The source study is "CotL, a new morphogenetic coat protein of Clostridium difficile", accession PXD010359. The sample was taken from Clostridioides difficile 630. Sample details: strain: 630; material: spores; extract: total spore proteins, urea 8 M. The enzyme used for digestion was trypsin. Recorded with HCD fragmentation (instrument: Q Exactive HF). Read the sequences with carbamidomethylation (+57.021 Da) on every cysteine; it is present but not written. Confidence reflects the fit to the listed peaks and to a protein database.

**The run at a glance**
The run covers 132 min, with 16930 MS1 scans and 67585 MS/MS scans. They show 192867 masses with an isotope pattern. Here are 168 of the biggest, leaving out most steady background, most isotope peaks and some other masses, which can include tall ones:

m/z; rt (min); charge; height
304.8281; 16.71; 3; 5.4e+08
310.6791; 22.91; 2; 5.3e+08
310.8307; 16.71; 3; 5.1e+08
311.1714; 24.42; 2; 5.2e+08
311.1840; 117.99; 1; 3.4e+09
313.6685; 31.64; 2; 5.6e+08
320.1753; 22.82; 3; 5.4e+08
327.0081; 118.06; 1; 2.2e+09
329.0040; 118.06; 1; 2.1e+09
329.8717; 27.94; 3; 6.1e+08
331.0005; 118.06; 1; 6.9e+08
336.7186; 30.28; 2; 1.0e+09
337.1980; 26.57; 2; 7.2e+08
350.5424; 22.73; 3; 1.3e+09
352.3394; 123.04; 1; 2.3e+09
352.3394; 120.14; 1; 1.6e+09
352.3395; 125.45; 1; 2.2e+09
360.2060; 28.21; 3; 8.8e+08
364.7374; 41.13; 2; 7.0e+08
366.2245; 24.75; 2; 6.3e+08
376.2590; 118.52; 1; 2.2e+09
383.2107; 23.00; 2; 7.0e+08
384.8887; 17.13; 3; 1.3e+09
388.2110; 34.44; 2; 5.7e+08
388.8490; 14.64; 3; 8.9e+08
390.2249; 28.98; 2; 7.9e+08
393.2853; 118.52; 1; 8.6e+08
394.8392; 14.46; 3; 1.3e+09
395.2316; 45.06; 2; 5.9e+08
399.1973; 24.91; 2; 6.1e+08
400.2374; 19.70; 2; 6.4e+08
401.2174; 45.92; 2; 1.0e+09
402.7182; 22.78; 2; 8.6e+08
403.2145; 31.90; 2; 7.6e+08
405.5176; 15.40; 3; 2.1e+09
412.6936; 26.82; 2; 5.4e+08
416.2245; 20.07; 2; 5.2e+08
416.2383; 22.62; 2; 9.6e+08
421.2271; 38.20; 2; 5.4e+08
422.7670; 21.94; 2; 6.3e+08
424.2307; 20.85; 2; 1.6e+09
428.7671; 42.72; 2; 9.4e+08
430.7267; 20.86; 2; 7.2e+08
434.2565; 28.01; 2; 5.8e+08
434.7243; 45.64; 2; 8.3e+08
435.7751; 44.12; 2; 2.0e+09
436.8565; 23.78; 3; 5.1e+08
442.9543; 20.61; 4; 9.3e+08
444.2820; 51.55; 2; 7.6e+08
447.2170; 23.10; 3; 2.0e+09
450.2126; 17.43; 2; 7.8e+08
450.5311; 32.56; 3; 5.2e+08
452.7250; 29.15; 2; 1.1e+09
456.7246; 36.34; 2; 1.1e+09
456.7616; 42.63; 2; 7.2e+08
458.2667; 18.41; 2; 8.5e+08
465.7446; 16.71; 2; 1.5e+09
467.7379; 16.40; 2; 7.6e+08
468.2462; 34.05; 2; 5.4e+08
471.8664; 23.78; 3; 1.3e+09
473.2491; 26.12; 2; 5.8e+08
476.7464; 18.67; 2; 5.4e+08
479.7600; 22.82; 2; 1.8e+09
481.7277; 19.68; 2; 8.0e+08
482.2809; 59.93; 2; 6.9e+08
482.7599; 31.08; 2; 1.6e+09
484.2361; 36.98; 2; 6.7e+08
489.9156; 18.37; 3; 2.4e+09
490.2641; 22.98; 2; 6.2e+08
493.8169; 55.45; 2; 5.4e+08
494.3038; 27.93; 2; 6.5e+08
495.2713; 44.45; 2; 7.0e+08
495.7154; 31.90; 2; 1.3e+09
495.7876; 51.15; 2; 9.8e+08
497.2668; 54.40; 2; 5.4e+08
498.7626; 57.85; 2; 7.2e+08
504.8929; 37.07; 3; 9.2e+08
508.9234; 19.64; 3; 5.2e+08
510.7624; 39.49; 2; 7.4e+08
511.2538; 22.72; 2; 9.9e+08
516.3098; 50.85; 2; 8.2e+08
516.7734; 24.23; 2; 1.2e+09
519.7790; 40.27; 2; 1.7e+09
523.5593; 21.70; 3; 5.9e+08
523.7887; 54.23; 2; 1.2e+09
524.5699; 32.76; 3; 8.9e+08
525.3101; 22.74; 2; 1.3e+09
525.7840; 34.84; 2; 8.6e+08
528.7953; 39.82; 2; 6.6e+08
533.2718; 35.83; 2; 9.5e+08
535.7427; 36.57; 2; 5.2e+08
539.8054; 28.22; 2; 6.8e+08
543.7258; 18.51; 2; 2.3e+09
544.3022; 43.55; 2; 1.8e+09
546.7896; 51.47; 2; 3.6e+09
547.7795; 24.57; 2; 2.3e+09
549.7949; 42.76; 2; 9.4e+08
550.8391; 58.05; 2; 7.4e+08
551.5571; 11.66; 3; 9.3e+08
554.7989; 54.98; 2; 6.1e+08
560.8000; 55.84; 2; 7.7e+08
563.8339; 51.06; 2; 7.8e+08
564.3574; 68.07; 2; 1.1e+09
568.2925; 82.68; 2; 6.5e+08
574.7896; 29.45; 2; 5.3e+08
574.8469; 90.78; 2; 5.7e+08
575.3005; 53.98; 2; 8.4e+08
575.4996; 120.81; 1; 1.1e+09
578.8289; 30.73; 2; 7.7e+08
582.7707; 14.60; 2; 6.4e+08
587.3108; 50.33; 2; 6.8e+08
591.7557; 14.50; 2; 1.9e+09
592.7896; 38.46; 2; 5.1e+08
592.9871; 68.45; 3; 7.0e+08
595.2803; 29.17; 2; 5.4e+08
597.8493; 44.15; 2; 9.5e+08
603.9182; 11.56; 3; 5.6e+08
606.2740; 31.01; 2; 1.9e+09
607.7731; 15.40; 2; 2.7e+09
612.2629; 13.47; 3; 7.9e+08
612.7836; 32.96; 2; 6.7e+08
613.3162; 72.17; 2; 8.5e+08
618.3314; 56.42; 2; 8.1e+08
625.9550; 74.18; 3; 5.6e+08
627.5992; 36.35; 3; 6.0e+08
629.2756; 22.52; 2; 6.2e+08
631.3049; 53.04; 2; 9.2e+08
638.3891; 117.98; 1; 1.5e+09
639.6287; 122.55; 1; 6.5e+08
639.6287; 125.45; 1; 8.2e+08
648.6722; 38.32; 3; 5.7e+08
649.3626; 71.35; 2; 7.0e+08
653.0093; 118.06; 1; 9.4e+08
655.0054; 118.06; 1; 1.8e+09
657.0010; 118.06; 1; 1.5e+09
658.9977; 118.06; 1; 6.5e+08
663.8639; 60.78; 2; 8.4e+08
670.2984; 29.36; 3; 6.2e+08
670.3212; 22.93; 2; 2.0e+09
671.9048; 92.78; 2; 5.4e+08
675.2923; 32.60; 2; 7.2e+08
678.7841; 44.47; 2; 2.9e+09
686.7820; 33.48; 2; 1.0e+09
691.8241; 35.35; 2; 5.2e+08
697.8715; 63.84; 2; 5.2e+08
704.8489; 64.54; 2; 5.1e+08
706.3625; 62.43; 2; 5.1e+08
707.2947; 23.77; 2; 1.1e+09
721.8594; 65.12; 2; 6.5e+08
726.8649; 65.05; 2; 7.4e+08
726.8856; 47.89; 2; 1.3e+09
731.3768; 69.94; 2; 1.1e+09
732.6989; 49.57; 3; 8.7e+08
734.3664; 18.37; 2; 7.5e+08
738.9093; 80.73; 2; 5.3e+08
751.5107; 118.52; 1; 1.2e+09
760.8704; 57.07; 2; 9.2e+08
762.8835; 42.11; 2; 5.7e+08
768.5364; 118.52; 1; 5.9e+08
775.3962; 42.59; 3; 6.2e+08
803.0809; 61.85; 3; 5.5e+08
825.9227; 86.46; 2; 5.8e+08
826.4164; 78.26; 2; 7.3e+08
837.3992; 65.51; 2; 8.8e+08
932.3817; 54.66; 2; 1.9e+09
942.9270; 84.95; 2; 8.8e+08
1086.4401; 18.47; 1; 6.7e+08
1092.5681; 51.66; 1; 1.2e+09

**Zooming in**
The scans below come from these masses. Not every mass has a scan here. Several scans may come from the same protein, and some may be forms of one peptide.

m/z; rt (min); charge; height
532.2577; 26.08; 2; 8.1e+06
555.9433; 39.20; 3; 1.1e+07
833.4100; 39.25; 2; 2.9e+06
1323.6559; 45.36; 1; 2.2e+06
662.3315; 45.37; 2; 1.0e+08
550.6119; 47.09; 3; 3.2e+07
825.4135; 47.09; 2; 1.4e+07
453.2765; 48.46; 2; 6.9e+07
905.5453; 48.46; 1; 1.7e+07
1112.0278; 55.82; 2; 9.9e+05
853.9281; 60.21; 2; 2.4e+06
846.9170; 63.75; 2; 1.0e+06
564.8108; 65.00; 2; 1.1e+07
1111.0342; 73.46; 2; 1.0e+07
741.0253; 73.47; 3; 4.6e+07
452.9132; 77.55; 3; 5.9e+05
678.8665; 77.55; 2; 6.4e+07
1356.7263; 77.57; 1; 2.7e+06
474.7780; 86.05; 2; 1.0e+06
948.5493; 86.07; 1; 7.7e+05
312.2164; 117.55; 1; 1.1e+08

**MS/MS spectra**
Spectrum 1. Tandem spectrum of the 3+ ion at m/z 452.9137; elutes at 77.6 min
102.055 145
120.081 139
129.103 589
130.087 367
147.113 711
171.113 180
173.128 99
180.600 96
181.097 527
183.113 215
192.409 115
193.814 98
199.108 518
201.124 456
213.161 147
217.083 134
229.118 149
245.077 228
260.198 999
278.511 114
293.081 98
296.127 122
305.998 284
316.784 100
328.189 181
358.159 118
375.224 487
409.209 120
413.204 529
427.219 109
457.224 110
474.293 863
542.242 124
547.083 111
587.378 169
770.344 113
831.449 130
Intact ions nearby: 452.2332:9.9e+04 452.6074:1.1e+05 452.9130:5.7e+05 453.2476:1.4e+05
Likeliest peptide: LDPTVDELVDIK - very high, 99%
Source protein: Anti-sigma F factor (spoIIAB, Q189W4)
Fragment annotation:
  102.055 Imm-E
  129.103 y1-H2O
  130.087 y1-NH3
  147.113 y1
  171.113 int. PT-CO
  181.097 int. PT-H2O
  199.108 int. PT
  201.124 a2
  213.161 int. LV
  217.083 int. DE-CO
  229.118 b2
  245.077 int. DE
  260.198 y2
  328.189 int. LVD
  358.159 int. DEL
  375.224 y3
  409.209 b4-H2O
  413.204 int. DPTV
  427.219 b4
  474.293 y4
  587.378 y5
  831.449 y7

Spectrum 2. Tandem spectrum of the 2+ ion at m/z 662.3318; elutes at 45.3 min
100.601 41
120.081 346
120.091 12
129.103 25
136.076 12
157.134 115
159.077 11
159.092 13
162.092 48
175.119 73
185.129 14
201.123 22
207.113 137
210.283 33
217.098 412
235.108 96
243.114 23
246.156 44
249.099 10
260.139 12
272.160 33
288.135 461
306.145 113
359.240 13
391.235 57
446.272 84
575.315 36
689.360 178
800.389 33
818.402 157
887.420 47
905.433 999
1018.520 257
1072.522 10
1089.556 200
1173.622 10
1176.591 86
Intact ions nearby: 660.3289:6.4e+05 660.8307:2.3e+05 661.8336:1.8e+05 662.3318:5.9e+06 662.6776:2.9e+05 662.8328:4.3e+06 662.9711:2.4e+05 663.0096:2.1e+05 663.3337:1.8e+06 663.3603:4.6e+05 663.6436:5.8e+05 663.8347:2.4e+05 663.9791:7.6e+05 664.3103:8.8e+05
Likeliest peptide: FSAISENESLAR - very high, 99%
Source protein: Anti-sigma F factor (spoIIAB, Q189W4)
Fragment annotation:
  120.081 Imm-F
  157.134 int. AI-CO
  159.077 int. SA
  175.119 y1
  185.129 int. AI
  201.123 int. IS
  207.113 a2
  217.098 b2-H2O
  235.108 b2
  246.156 y2
  272.160 int. SAI
  288.135 b3-H2O
  306.145 b3
  359.240 y3
  446.272 y4
  575.315 y5
  689.360 y6
  800.389 y7-H2O
  818.402 y7
  887.420 y8-H2O
  905.433 y8
  1018.520 y9
  1072.522 y10-NH3
  1089.556 y10
  1176.591 y11

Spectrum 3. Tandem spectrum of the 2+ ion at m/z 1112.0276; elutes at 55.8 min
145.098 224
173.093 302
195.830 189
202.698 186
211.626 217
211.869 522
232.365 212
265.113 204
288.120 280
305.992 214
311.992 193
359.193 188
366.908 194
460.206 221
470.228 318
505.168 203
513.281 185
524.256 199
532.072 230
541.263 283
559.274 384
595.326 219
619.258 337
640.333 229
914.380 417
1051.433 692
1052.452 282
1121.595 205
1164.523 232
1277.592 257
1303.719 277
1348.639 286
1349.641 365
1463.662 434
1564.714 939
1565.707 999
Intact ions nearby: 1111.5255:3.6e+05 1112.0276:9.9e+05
Likeliest peptide: TAVSEAVTN(+0.98)AIIHGYEEDSSK via the M+1 peak - high, 90%
Source protein: Anti-sigma F factor (spoIIAB, Q189W4)
Fragment annotation:
  145.098 a2
  173.093 b2
  288.120 int. SEA
  359.193 b4
  470.228 b5-H2O
  541.263 b6-H2O
  559.274 b6
  640.333 b7-H2O
  914.380 y8
  1051.433 y9
  1164.523 y10
  1277.592 y11
  1348.639 y12
  1349.641 y12+i
  1463.662 y13
  1564.714 y14
  1565.707 y14+i

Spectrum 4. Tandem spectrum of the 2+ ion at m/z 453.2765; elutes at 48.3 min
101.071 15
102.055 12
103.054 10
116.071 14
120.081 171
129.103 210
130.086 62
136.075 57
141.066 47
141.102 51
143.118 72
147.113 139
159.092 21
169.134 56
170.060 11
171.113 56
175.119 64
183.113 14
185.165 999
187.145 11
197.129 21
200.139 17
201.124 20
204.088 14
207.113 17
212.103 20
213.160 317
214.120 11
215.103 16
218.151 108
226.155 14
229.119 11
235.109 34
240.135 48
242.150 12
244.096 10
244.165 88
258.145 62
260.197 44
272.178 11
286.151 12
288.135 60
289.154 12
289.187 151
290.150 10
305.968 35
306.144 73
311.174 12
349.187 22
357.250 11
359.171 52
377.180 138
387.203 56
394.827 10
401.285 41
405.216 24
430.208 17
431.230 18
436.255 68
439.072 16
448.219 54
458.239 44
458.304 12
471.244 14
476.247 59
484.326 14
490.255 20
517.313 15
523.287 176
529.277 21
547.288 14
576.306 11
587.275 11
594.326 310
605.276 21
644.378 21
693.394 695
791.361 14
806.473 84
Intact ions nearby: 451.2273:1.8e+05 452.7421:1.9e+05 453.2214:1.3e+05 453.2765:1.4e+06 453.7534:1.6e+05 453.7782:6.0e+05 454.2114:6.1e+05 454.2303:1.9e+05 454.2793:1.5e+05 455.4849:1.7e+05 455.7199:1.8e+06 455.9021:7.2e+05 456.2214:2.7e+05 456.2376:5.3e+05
Likeliest peptide: VIVASFAAK - very high, 99%
Source protein: Anti-sigma F factor (spoIIAB, Q189W4)
Fragment annotation:
  120.081 Imm-F
  129.103 y1-H2O
  130.086 y1-NH3
  143.118 int. VA-CO
  147.113 y1
  171.113 int. VA
  185.165 a2
  200.139 y2-H2O
  201.124 y2-NH3
  207.113 int. SF-CO
  213.160 b2
  218.151 y2
  235.109 int. SF
  240.135 int. VAS-H2O
  258.145 int. VAS
  288.135 int. ASF-H2O
  289.154 y6-NH3²⁺
  289.187 y3
  290.150 int. FAA
  306.144 int. ASF
  377.180 int. ASFA
  405.216 int. VASF
  436.255 y4
  523.287 y5
  594.326 y6
  693.394 y7
  806.473 y8

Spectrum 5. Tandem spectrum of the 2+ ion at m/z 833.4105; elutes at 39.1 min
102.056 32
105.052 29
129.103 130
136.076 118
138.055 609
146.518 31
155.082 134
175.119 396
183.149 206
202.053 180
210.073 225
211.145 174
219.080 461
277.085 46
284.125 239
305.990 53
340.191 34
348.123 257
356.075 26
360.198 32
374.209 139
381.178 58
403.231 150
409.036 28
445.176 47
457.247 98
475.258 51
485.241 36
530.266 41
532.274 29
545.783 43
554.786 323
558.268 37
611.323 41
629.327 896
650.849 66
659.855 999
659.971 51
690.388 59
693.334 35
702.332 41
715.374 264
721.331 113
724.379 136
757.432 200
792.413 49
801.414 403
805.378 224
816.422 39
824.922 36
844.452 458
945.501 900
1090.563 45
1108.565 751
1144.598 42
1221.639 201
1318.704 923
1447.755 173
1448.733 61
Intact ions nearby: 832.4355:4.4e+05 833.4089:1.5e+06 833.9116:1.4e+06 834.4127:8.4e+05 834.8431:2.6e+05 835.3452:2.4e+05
Likeliest peptide: AM(+15.99)EPLYTSKPELDR - very high, 99%
Source protein: Anti-sigma F factor (spoIIAB, Q189W4)
Fragment annotation:
  102.056 Imm-E
  136.076 Imm-Y
  155.082 b2-CH4SO
  175.119 y1
  183.149 int. PL-CO
  211.145 int. PL
  219.080 b2
  277.085 int. M(+15.99)E
  284.125 b3-CH4SO
  348.123 b3
  374.209 int. PLY
  381.178 b4-CH4SO
  403.231 y3
  445.176 b4
  475.258 int. PLYT
  532.274 y4
  545.783 y9-H2O²⁺
  554.786 y9²⁺
  611.323 y10²⁺
  629.327 y5
  650.849 y11-H2O²⁺
  659.855 y11²⁺
  690.388 int. PLYTSK
  715.374 y12-H2O²⁺
  724.379 y12²⁺
  801.414 p-CH4SO²⁺
  844.452 y7
  945.501 y8
  1090.563 y9-H2O
  1108.565 y9
  1221.639 y10
  1318.704 y11
  1447.755 y12

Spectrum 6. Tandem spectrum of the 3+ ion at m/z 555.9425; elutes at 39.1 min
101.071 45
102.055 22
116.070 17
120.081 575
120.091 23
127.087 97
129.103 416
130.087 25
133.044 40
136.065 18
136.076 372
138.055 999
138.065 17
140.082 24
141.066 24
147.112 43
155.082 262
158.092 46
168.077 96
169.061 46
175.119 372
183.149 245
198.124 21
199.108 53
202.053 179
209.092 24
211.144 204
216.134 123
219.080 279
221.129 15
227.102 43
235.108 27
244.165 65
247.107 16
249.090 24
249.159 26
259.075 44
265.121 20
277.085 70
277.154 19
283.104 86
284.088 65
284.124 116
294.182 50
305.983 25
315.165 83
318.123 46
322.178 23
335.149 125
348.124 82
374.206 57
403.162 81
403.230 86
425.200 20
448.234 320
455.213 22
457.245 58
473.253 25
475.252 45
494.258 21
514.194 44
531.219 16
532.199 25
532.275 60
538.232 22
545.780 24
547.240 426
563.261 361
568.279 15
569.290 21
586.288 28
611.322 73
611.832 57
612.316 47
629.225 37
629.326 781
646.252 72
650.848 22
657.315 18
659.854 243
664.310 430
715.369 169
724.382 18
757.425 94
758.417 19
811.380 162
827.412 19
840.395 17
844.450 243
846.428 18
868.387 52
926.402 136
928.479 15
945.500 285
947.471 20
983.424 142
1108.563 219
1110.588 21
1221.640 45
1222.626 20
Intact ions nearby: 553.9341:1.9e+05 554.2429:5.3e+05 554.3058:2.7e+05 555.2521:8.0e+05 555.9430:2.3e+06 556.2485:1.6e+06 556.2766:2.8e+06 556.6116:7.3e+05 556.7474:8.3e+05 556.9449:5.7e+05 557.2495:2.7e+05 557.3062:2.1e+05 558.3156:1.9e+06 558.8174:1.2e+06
Same neutral mass as scan 5, in a different charge state and at about the same time. The peaks in common include that scan's y5, y7, y8, y9, y10, y10²⁺, y11²⁺ and y12²⁺.
Likeliest peptide: AM(+15.99)EPLYTSKPELDR - very high, 99%
Source protein: Anti-sigma F factor (spoIIAB, Q189W4)
Fragment annotation:
  102.055 Imm-E
  136.076 Imm-Y
  155.082 b2-CH4SO
  158.092 y1-NH3
  175.119 y1
  219.080 b2
  284.124 b3-CH4SO
  315.165 y5²⁺
  348.124 b3
  374.206 int. PLY
  403.230 y3
  455.213 int. PELD
  473.253 y8²⁺
  475.252 int. PLYT
  494.258 b5-CH4SO
  532.275 y4
  545.780 y9-H2O²⁺
  611.322 y10²⁺
  629.326 y5
  650.848 y11-H2O²⁺
  659.854 y11²⁺
  715.369 y12-H2O²⁺
  724.382 y12²⁺
  757.425 y6
  827.412 y7-NH3
  844.450 y7
  928.479 y8-NH3
  945.500 y8
  1108.563 y9
  1221.640 y10

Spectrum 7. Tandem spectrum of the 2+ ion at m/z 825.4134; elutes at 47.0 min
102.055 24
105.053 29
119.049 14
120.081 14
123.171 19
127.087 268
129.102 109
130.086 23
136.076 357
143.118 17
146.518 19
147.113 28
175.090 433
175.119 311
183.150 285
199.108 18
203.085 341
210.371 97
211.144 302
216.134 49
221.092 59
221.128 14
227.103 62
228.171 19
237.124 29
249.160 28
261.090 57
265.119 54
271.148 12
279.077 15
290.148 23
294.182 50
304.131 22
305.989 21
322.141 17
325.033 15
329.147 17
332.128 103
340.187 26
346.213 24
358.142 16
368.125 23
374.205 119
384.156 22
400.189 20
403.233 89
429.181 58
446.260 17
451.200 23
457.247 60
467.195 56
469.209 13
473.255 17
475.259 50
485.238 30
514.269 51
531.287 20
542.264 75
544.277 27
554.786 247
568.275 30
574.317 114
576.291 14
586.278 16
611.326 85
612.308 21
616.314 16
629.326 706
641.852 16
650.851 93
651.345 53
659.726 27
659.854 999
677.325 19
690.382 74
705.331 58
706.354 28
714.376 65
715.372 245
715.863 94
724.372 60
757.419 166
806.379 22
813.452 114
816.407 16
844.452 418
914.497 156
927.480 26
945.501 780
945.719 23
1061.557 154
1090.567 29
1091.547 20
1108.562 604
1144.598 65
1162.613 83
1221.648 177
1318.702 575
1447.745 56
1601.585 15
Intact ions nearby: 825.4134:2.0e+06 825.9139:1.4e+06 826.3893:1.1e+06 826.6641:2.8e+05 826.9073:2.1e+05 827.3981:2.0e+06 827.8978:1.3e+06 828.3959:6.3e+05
Relative to scan 6, this peptide measures about 15.99 Da lighter. Recurring here: that scan's y7, y8, y8²⁺, y9, y10, y10²⁺, y11²⁺ and y12²⁺. Moved by the same mass: scan 6's b2 to 203.085, b3 to 332.128.
Likeliest peptide: AMEPLYTSKPELDR - very high, 99%
Source protein: Anti-sigma F factor (spoIIAB, Q189W4)
Fragment annotation:
  102.055 Imm-E
  136.076 Imm-Y
  175.090 a2
  175.119 y1
  183.150 int. PL-CO
  199.108 int. EP-CO
  203.085 b2
  211.144 int. PL
  216.134 int. SK
  227.103 int. EP
  237.124 int. YT-CO
  261.090 int. ME
  265.119 int. YT
  290.148 y2
  304.131 a3
  332.128 b3
  340.187 int. EPL
  358.142 int. MEP
  374.205 int. PLY
  403.233 y3
  429.181 b4
  473.255 y8²⁺
  475.259 int. PLYT
  514.269 a5
  542.264 b5
  554.786 y9²⁺
  611.326 y10²⁺
  629.326 y5
  650.851 y11-H2O²⁺
  651.345 y11-NH3²⁺
  659.854 y11²⁺
  690.382 int. PLYTSK
  705.331 b6
  715.372 y12-H2O²⁺
  715.863 y12-NH3²⁺
  724.372 y12²⁺
  757.419 y6
  806.379 b7
  816.407 p-H2O²⁺
  844.452 y7
  945.501 y8
  1091.547 y9-NH3
  1108.562 y9
  1221.648 y10
  1318.702 y11
  1447.745 y12

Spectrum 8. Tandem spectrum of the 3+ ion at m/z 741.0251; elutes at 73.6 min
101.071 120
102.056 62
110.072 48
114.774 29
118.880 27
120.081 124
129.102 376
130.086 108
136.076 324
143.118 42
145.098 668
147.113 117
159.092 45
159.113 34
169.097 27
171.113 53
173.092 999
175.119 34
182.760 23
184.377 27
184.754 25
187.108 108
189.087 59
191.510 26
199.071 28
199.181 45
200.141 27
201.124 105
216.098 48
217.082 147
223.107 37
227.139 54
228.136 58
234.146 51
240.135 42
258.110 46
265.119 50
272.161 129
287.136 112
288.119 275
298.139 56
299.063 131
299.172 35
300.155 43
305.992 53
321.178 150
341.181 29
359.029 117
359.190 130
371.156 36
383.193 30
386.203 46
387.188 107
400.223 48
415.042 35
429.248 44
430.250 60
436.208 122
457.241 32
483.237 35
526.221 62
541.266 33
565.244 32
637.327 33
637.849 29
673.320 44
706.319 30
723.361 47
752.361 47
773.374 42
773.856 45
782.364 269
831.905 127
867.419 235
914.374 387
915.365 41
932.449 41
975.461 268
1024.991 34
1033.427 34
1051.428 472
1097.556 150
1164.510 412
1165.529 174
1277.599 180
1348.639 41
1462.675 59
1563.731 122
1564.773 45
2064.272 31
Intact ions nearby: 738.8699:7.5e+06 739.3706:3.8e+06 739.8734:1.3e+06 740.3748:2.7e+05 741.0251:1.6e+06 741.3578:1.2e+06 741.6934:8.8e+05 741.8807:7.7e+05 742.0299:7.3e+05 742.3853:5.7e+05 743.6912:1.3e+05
Likeliest peptide: TAVSEAVTNAIIHGYEEDSSK - very high, 99%
Source protein: Anti-sigma F factor (spoIIAB, Q189W4)
Fragment annotation:
  102.056 Imm-E
  110.072 Imm-H
  129.102 y1-H2O
  130.086 y1-NH3
  136.076 Imm-Y
  143.118 int. AV-CO
  145.098 a2
  147.113 y1
  159.113 int. VS-CO
  169.097 int. VS-H2O
  171.113 int. AV
  173.092 b2
  187.108 int. VS
  189.087 int. SE-CO
  199.071 int. SE-H2O
  201.124 int. VT
  216.098 int. TN
  217.082 int. SE
  234.146 y2
  272.161 b3
  287.136 int. TNA
  288.119 int. SEA
  299.172 int. NAI
  300.155 int. EAV
  321.178 y3
  341.181 b4-H2O
  359.190 b4
  386.203 int. AVTN
  387.188 int. AVSE
  400.223 int. TNAI
  436.208 y4
  526.221 y9²⁺
  541.266 b6-H2O
  565.244 y5
  773.374 y14-H2O²⁺
  773.856 y14-NH3²⁺
  782.364 y14²⁺
  831.905 y15²⁺
  867.419 y16²⁺
  914.374 y8
  975.461 y18²⁺
  1024.991 y19²⁺
  1033.427 y9-H2O
  1051.428 y9
  1164.510 y10
  1277.599 y11
  1348.639 y12
  1462.675 y13
  1563.731 y14

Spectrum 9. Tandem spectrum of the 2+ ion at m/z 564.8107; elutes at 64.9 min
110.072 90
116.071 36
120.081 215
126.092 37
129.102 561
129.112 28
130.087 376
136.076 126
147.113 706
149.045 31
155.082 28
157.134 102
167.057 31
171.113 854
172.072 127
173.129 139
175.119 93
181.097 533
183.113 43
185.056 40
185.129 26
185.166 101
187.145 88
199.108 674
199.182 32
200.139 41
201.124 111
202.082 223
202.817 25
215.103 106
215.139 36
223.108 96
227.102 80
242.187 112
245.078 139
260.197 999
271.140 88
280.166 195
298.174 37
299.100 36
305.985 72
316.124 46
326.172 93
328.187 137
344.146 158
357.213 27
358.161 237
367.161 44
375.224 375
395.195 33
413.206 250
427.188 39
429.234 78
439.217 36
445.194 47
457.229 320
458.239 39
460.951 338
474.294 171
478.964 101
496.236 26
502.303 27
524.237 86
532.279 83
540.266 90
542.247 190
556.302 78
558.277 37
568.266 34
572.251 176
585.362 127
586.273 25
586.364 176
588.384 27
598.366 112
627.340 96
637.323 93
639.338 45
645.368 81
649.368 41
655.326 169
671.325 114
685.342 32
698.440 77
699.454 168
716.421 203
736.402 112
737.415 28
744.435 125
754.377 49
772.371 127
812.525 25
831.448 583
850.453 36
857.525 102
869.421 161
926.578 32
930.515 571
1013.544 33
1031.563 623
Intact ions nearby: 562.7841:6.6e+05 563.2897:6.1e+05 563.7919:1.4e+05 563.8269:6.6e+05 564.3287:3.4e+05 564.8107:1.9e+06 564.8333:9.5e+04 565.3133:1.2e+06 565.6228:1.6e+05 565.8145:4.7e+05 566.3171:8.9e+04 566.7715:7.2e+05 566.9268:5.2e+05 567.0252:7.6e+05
Against scan 1, this peptide measures about 228.11 Da lighter. Recurring here: that scan's y1, y2, y3, y4 and y7. Moved by the same mass: scan 1's b4 to 199.108 (b2 here).
Likeliest peptide: PTVDELVDIK - very high, 99%
Source protein: Anti-sigma F factor (spoIIAB, Q189W4)
Fragment annotation:
  129.102 y1-H2O
  130.087 y1-NH3
  147.113 y1
  171.113 a2
  173.129 int. TV-CO
  181.097 b2-H2O
  183.113 int. TV-H2O
  199.108 b2
  201.124 int. TV
  215.103 int. VD
  242.187 y2-H2O
  245.078 int. DE
  260.197 y2
  280.166 b3-H2O
  298.174 b3
  328.187 int. LVD
  344.146 int. VDE
  357.213 y3-H2O
  358.161 int. DEL
  375.224 y3
  395.195 b4-H2O
  413.206 b4
  445.194 int. TVDE
  457.229 int. VDEL
  474.294 y4
  524.237 b5-H2O
  542.247 b5
  556.302 p-NH3²⁺
  637.323 b6-H2O
  655.326 b6
  716.421 y6
  831.448 y7
  869.421 b8
  930.515 y8
  1013.544 y9-H2O
  1031.563 y9

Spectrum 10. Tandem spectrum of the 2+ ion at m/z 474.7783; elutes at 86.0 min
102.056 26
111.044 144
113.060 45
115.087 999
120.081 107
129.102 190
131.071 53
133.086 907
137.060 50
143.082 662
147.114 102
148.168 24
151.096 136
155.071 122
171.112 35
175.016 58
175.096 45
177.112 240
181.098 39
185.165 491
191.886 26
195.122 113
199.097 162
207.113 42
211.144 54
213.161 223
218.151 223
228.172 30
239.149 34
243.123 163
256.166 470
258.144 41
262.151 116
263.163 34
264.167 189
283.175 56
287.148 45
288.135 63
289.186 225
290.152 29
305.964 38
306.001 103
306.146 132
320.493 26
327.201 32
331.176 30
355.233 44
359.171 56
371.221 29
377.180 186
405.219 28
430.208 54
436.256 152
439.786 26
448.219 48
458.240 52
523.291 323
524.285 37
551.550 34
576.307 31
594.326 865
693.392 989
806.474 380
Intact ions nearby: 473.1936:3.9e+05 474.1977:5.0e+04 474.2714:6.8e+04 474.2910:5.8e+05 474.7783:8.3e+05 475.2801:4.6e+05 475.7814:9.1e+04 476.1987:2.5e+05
Against scan 4, this peptide measures about 43.00 Da heavier. Recurring here: scan 4's y1, y2, y3, y4, y5, y6, y7 and y8. Shifted by that mass: that scan's b2 to 256.166.
Likeliest peptide: (+43.01)-VIVASFAAK - high, 85%
Source protein: Anti-sigma F factor (spoIIAB, Q189W4)
Fragment annotation:
  115.087 a1
  120.081 Imm-F
  129.102 y1-H2O
  143.082 b1
  147.114 y1
  171.112 int. VA
  185.165 int. IV-CO
  213.161 int. IV
  218.151 y2
  228.172 a2
  256.166 b2
  258.144 int. VAS
  262.151 y5²⁺
  288.135 int. ASF-H2O
  289.186 y3
  290.152 int. FAA
  306.146 int. ASF
  355.233 b3
  377.180 int. ASFA
  436.256 y4
  523.291 y5
  576.307 y6-H2O
  594.326 y6
  693.392 y7
  806.474 y8

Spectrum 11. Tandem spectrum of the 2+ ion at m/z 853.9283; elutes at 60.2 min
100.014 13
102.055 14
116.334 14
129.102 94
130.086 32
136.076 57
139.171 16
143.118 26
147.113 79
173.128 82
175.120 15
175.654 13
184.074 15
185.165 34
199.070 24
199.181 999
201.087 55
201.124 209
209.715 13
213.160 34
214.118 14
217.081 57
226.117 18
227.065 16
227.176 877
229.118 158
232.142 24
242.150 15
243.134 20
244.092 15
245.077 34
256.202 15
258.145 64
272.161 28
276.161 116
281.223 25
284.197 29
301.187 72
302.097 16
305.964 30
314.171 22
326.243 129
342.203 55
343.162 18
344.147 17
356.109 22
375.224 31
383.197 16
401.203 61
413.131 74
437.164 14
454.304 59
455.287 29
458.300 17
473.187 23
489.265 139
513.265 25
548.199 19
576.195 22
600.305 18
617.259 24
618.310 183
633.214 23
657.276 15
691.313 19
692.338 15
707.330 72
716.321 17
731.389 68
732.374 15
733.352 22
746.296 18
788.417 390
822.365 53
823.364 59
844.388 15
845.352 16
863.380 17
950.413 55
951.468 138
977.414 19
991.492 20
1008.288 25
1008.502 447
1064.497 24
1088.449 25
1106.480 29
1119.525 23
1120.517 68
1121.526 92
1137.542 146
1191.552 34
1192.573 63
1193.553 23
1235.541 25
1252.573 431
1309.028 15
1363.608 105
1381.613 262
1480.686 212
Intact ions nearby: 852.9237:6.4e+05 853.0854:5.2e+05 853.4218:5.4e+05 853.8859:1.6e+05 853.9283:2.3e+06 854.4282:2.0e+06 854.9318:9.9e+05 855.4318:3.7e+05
Likeliest peptide: IIVEDEGYGIENVEK - very high, 99%
Source protein: Anti-sigma F factor (spoIIAB, Q189W4)
Fragment annotation:
  102.055 Imm-E
  129.102 y1-H2O
  130.086 y1-NH3
  136.076 Imm-Y
  147.113 y1
  185.165 int. IV-CO
  199.181 a2
  201.124 int. VE-CO
  213.160 int. IV
  214.118 int. NV
  217.081 int. ED-CO
  227.065 int. ED-H2O
  227.176 b2
  229.118 int. VE
  243.134 int. IE
  244.092 int. EN
  245.077 int. ED
  258.145 y2-H2O
  302.097 int. DEG
  326.243 b3
  342.203 int. IVE
  343.162 int. ENV
  344.147 int. VED
  375.224 y3
  455.287 b4
  473.187 int. VEDE
  489.265 y4
  600.305 y5-H2O
  618.310 y5
  691.313 y12²⁺
  731.389 y6
  788.417 y7
  951.468 y8
  1008.502 y9
  1119.525 y10-H2O
  1120.517 y10-NH3
  1121.526 y10-NH3+i
  1137.542 y10
  1235.541 y11-NH3
  1252.573 y11
  1363.608 y12-H2O
  1381.613 y12
  1480.686 y13

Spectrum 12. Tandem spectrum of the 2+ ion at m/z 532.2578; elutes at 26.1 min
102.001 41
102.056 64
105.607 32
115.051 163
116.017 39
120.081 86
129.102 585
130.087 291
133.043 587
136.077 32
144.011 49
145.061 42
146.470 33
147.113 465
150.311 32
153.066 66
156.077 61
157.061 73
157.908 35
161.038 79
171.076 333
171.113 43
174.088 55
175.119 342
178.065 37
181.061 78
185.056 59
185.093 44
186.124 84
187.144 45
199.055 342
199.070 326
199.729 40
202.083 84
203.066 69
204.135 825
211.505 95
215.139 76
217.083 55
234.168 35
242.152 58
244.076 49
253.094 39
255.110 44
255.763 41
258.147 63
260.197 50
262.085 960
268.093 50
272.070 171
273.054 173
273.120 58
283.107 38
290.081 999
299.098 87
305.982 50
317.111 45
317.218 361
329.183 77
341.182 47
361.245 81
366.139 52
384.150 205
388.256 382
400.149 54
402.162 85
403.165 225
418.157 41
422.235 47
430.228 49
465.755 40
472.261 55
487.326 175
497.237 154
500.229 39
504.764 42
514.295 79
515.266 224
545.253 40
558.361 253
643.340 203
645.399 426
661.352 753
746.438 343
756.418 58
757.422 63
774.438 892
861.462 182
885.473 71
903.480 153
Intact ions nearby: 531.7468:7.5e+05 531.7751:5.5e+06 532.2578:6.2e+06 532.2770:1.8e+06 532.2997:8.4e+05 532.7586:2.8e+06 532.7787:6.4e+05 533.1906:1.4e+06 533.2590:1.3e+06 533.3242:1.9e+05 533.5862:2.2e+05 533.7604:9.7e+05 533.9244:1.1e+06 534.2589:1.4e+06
Likeliest peptide: CEIEGNTIK - very high, 99%
Source protein: Anti-sigma F factor (spoIIAB, Q189W4)
Fragment annotation:
  102.056 Imm-E
  129.102 y1-H2O
  130.087 y1-NH3
  133.043 a1
  147.113 y1
  187.144 int. TI-CO
  215.139 int. TI
  255.110 int. GNT-H2O
  258.147 y5-NH3²⁺
  260.197 y2
  262.085 a2
  272.070 b2-H2O
  273.120 int. GNT
  290.081 b2
  329.183 int. NTI
  361.245 y3
  402.162 int. EGNT
  403.165 b3
  514.295 y5-H2O
  643.340 y6-H2O
  661.352 y6
  756.418 y7-H2O
  774.438 y7
  885.473 y8-H2O
  903.480 y8
Likely co-fragmented peptide: GGSDTSAVAIGK, charge 2, m/z 531.77; its peaks: b2 115.051, b3 202.083, y2 204.135, b4 317.111, y3 317.218, y4 388.256, b5 418.157, y5 487.326, y6 558.361, y8 746.438, y9 861.462

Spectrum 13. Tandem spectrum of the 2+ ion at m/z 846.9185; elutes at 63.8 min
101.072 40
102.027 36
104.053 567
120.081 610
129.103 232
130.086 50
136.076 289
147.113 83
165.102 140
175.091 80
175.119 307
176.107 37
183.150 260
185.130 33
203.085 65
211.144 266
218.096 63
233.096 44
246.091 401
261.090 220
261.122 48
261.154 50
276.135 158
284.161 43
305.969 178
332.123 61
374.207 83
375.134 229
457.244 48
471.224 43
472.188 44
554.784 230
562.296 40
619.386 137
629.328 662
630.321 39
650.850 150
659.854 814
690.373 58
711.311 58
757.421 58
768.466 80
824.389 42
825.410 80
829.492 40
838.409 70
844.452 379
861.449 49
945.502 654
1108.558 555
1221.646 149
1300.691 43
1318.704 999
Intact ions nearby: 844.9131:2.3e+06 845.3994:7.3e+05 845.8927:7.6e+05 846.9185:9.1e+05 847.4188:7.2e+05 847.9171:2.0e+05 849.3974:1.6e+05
Relative to scan 7, this peptide measures about 43.01 Da heavier. Recurring here: scan 7's y6, y7, y8, y9, y9²⁺, y10, y11 and y11²⁺. Moved by the same mass: that scan's b2 to 246.091, b3 to 375.134, b4 to 472.188.
Likeliest peptide: (+43.01)-AMEPLYTSKPELDR - moderate, 80%
Source protein: Anti-sigma F factor (spoIIAB, Q189W4), if the peptide is right
Fragment annotation:
  104.053 Imm-M
  136.076 Imm-Y
  175.119 y1
  183.150 int. PL-CO
  211.144 int. PL
  218.096 a2
  233.096 int. ME-CO
  246.091 b2
  261.090 int. ME
  374.207 int. PLY
  375.134 b3
  472.188 b4
  554.784 y9²⁺
  629.328 y5
  650.850 y11-H2O²⁺
  659.854 y11²⁺
  757.421 y6
  838.409 p-NH3²⁺
  844.452 y7
  945.502 y8
  1108.558 y9
  1221.646 y10
  1300.691 y11-H2O
  1318.704 y11

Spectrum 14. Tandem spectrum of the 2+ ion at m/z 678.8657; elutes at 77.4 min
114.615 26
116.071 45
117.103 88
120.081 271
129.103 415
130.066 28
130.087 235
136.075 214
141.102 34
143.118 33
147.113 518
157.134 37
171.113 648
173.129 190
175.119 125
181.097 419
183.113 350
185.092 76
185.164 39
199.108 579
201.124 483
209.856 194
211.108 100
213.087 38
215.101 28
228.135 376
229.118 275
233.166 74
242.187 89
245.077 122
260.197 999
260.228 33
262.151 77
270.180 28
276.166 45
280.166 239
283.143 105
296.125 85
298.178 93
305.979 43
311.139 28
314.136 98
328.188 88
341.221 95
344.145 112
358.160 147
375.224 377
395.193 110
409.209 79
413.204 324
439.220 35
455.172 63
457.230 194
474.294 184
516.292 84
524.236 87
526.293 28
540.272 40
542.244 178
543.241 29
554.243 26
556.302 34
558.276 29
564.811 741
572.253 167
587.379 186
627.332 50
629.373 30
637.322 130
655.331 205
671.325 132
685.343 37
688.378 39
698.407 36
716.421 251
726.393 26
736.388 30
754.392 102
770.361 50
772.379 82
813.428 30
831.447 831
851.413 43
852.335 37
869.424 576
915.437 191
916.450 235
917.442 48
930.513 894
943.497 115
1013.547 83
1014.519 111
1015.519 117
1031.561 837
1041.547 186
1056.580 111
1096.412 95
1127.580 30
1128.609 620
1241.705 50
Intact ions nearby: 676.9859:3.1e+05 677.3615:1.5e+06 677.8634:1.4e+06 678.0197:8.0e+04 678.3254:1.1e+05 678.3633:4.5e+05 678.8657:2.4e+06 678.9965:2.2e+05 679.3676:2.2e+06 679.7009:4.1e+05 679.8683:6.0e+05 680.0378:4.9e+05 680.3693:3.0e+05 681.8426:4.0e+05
Same neutral mass as scan 1, in a different charge state and at about the same time. Shared peaks include that scan's b2, y1, y2, y3, y4, y5 and y7.
Likeliest peptide: LDPTVDELVDIK - very high, 99%
Source protein: Anti-sigma F factor (spoIIAB, Q189W4)
Fragment annotation:
  129.103 y1-H2O
  130.087 y1-NH3
  147.113 y1
  171.113 int. PT-CO
  181.097 int. PT-H2O
  185.092 int. DP-CO
  199.108 int. PT
  201.124 a2
  211.108 b2-H2O
  213.087 int. DP
  215.101 int. VD
  229.118 b2
  242.187 y2-H2O
  245.077 int. DE
  260.197 y2
  296.125 int. DPT-H2O
  298.178 a3
  314.136 int. DPT
  328.188 int. LVD
  344.145 int. VDE
  358.160 int. DEL
  375.224 y3
  409.209 b4-H2O
  413.204 int. DPTV
  457.230 int. VDEL
  474.294 y4
  516.292 y9²⁺
  526.293 b5
  542.244 int. PTVDE
  556.302 y10-NH3²⁺
  564.811 y10²⁺
  587.379 y5
  655.331 int. PTVDEL
  698.407 y6-H2O
  716.421 y6
  770.361 b7
  813.428 y7-H2O
  831.447 y7
  930.513 y8
  1013.547 y9-H2O
  1031.561 y9
  1128.609 y10

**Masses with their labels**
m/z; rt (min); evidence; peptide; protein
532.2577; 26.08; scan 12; CEIEGNTIK; spoIIAB
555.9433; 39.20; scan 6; AM(+15.99)EPLYTSKPELDR; spoIIAB
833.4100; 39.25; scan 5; AM(+15.99)EPLYTSKPELDR; spoIIAB
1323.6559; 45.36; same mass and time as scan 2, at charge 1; FSAISENESLAR; spoIIAB
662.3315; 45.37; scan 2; FSAISENESLAR; spoIIAB
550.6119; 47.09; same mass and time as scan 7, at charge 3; AMEPLYTSKPELDR; spoIIAB
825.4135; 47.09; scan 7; AMEPLYTSKPELDR; spoIIAB
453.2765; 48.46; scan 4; VIVASFAAK; spoIIAB
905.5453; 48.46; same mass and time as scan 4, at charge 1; VIVASFAAK; spoIIAB
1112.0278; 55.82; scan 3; TAVSEAVTN(+0.98)AIIHGYEEDSSK via the M+1 peak; spoIIAB
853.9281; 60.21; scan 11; IIVEDEGYGIENVEK; spoIIAB
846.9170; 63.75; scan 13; (+43.01)-AMEPLYTSKPELDR (uncertain); spoIIAB, if the peptide is right
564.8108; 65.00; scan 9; PTVDELVDIK; spoIIAB
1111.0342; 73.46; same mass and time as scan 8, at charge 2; TAVSEAVTNAIIHGYEEDSSK; spoIIAB
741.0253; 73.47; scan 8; TAVSEAVTNAIIHGYEEDSSK; spoIIAB
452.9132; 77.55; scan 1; LDPTVDELVDIK; spoIIAB
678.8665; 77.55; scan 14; LDPTVDELVDIK; spoIIAB
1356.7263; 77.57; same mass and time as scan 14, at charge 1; LDPTVDELVDIK; spoIIAB
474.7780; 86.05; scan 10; (+43.01)-VIVASFAAK; spoIIAB
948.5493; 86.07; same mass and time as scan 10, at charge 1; (+43.01)-VIVASFAAK; spoIIAB
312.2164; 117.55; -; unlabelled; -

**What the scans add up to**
- Scans 1, 2, 3, 4, 5, 6, 7, 8, 9, 10, 11, 12 and 14: 8 peptides of Anti-sigma F factor (spoIIAB, Q189W4). These scans cover residues 9-62 and 68-105 of its 142 residues. Scan 13 may belong here too.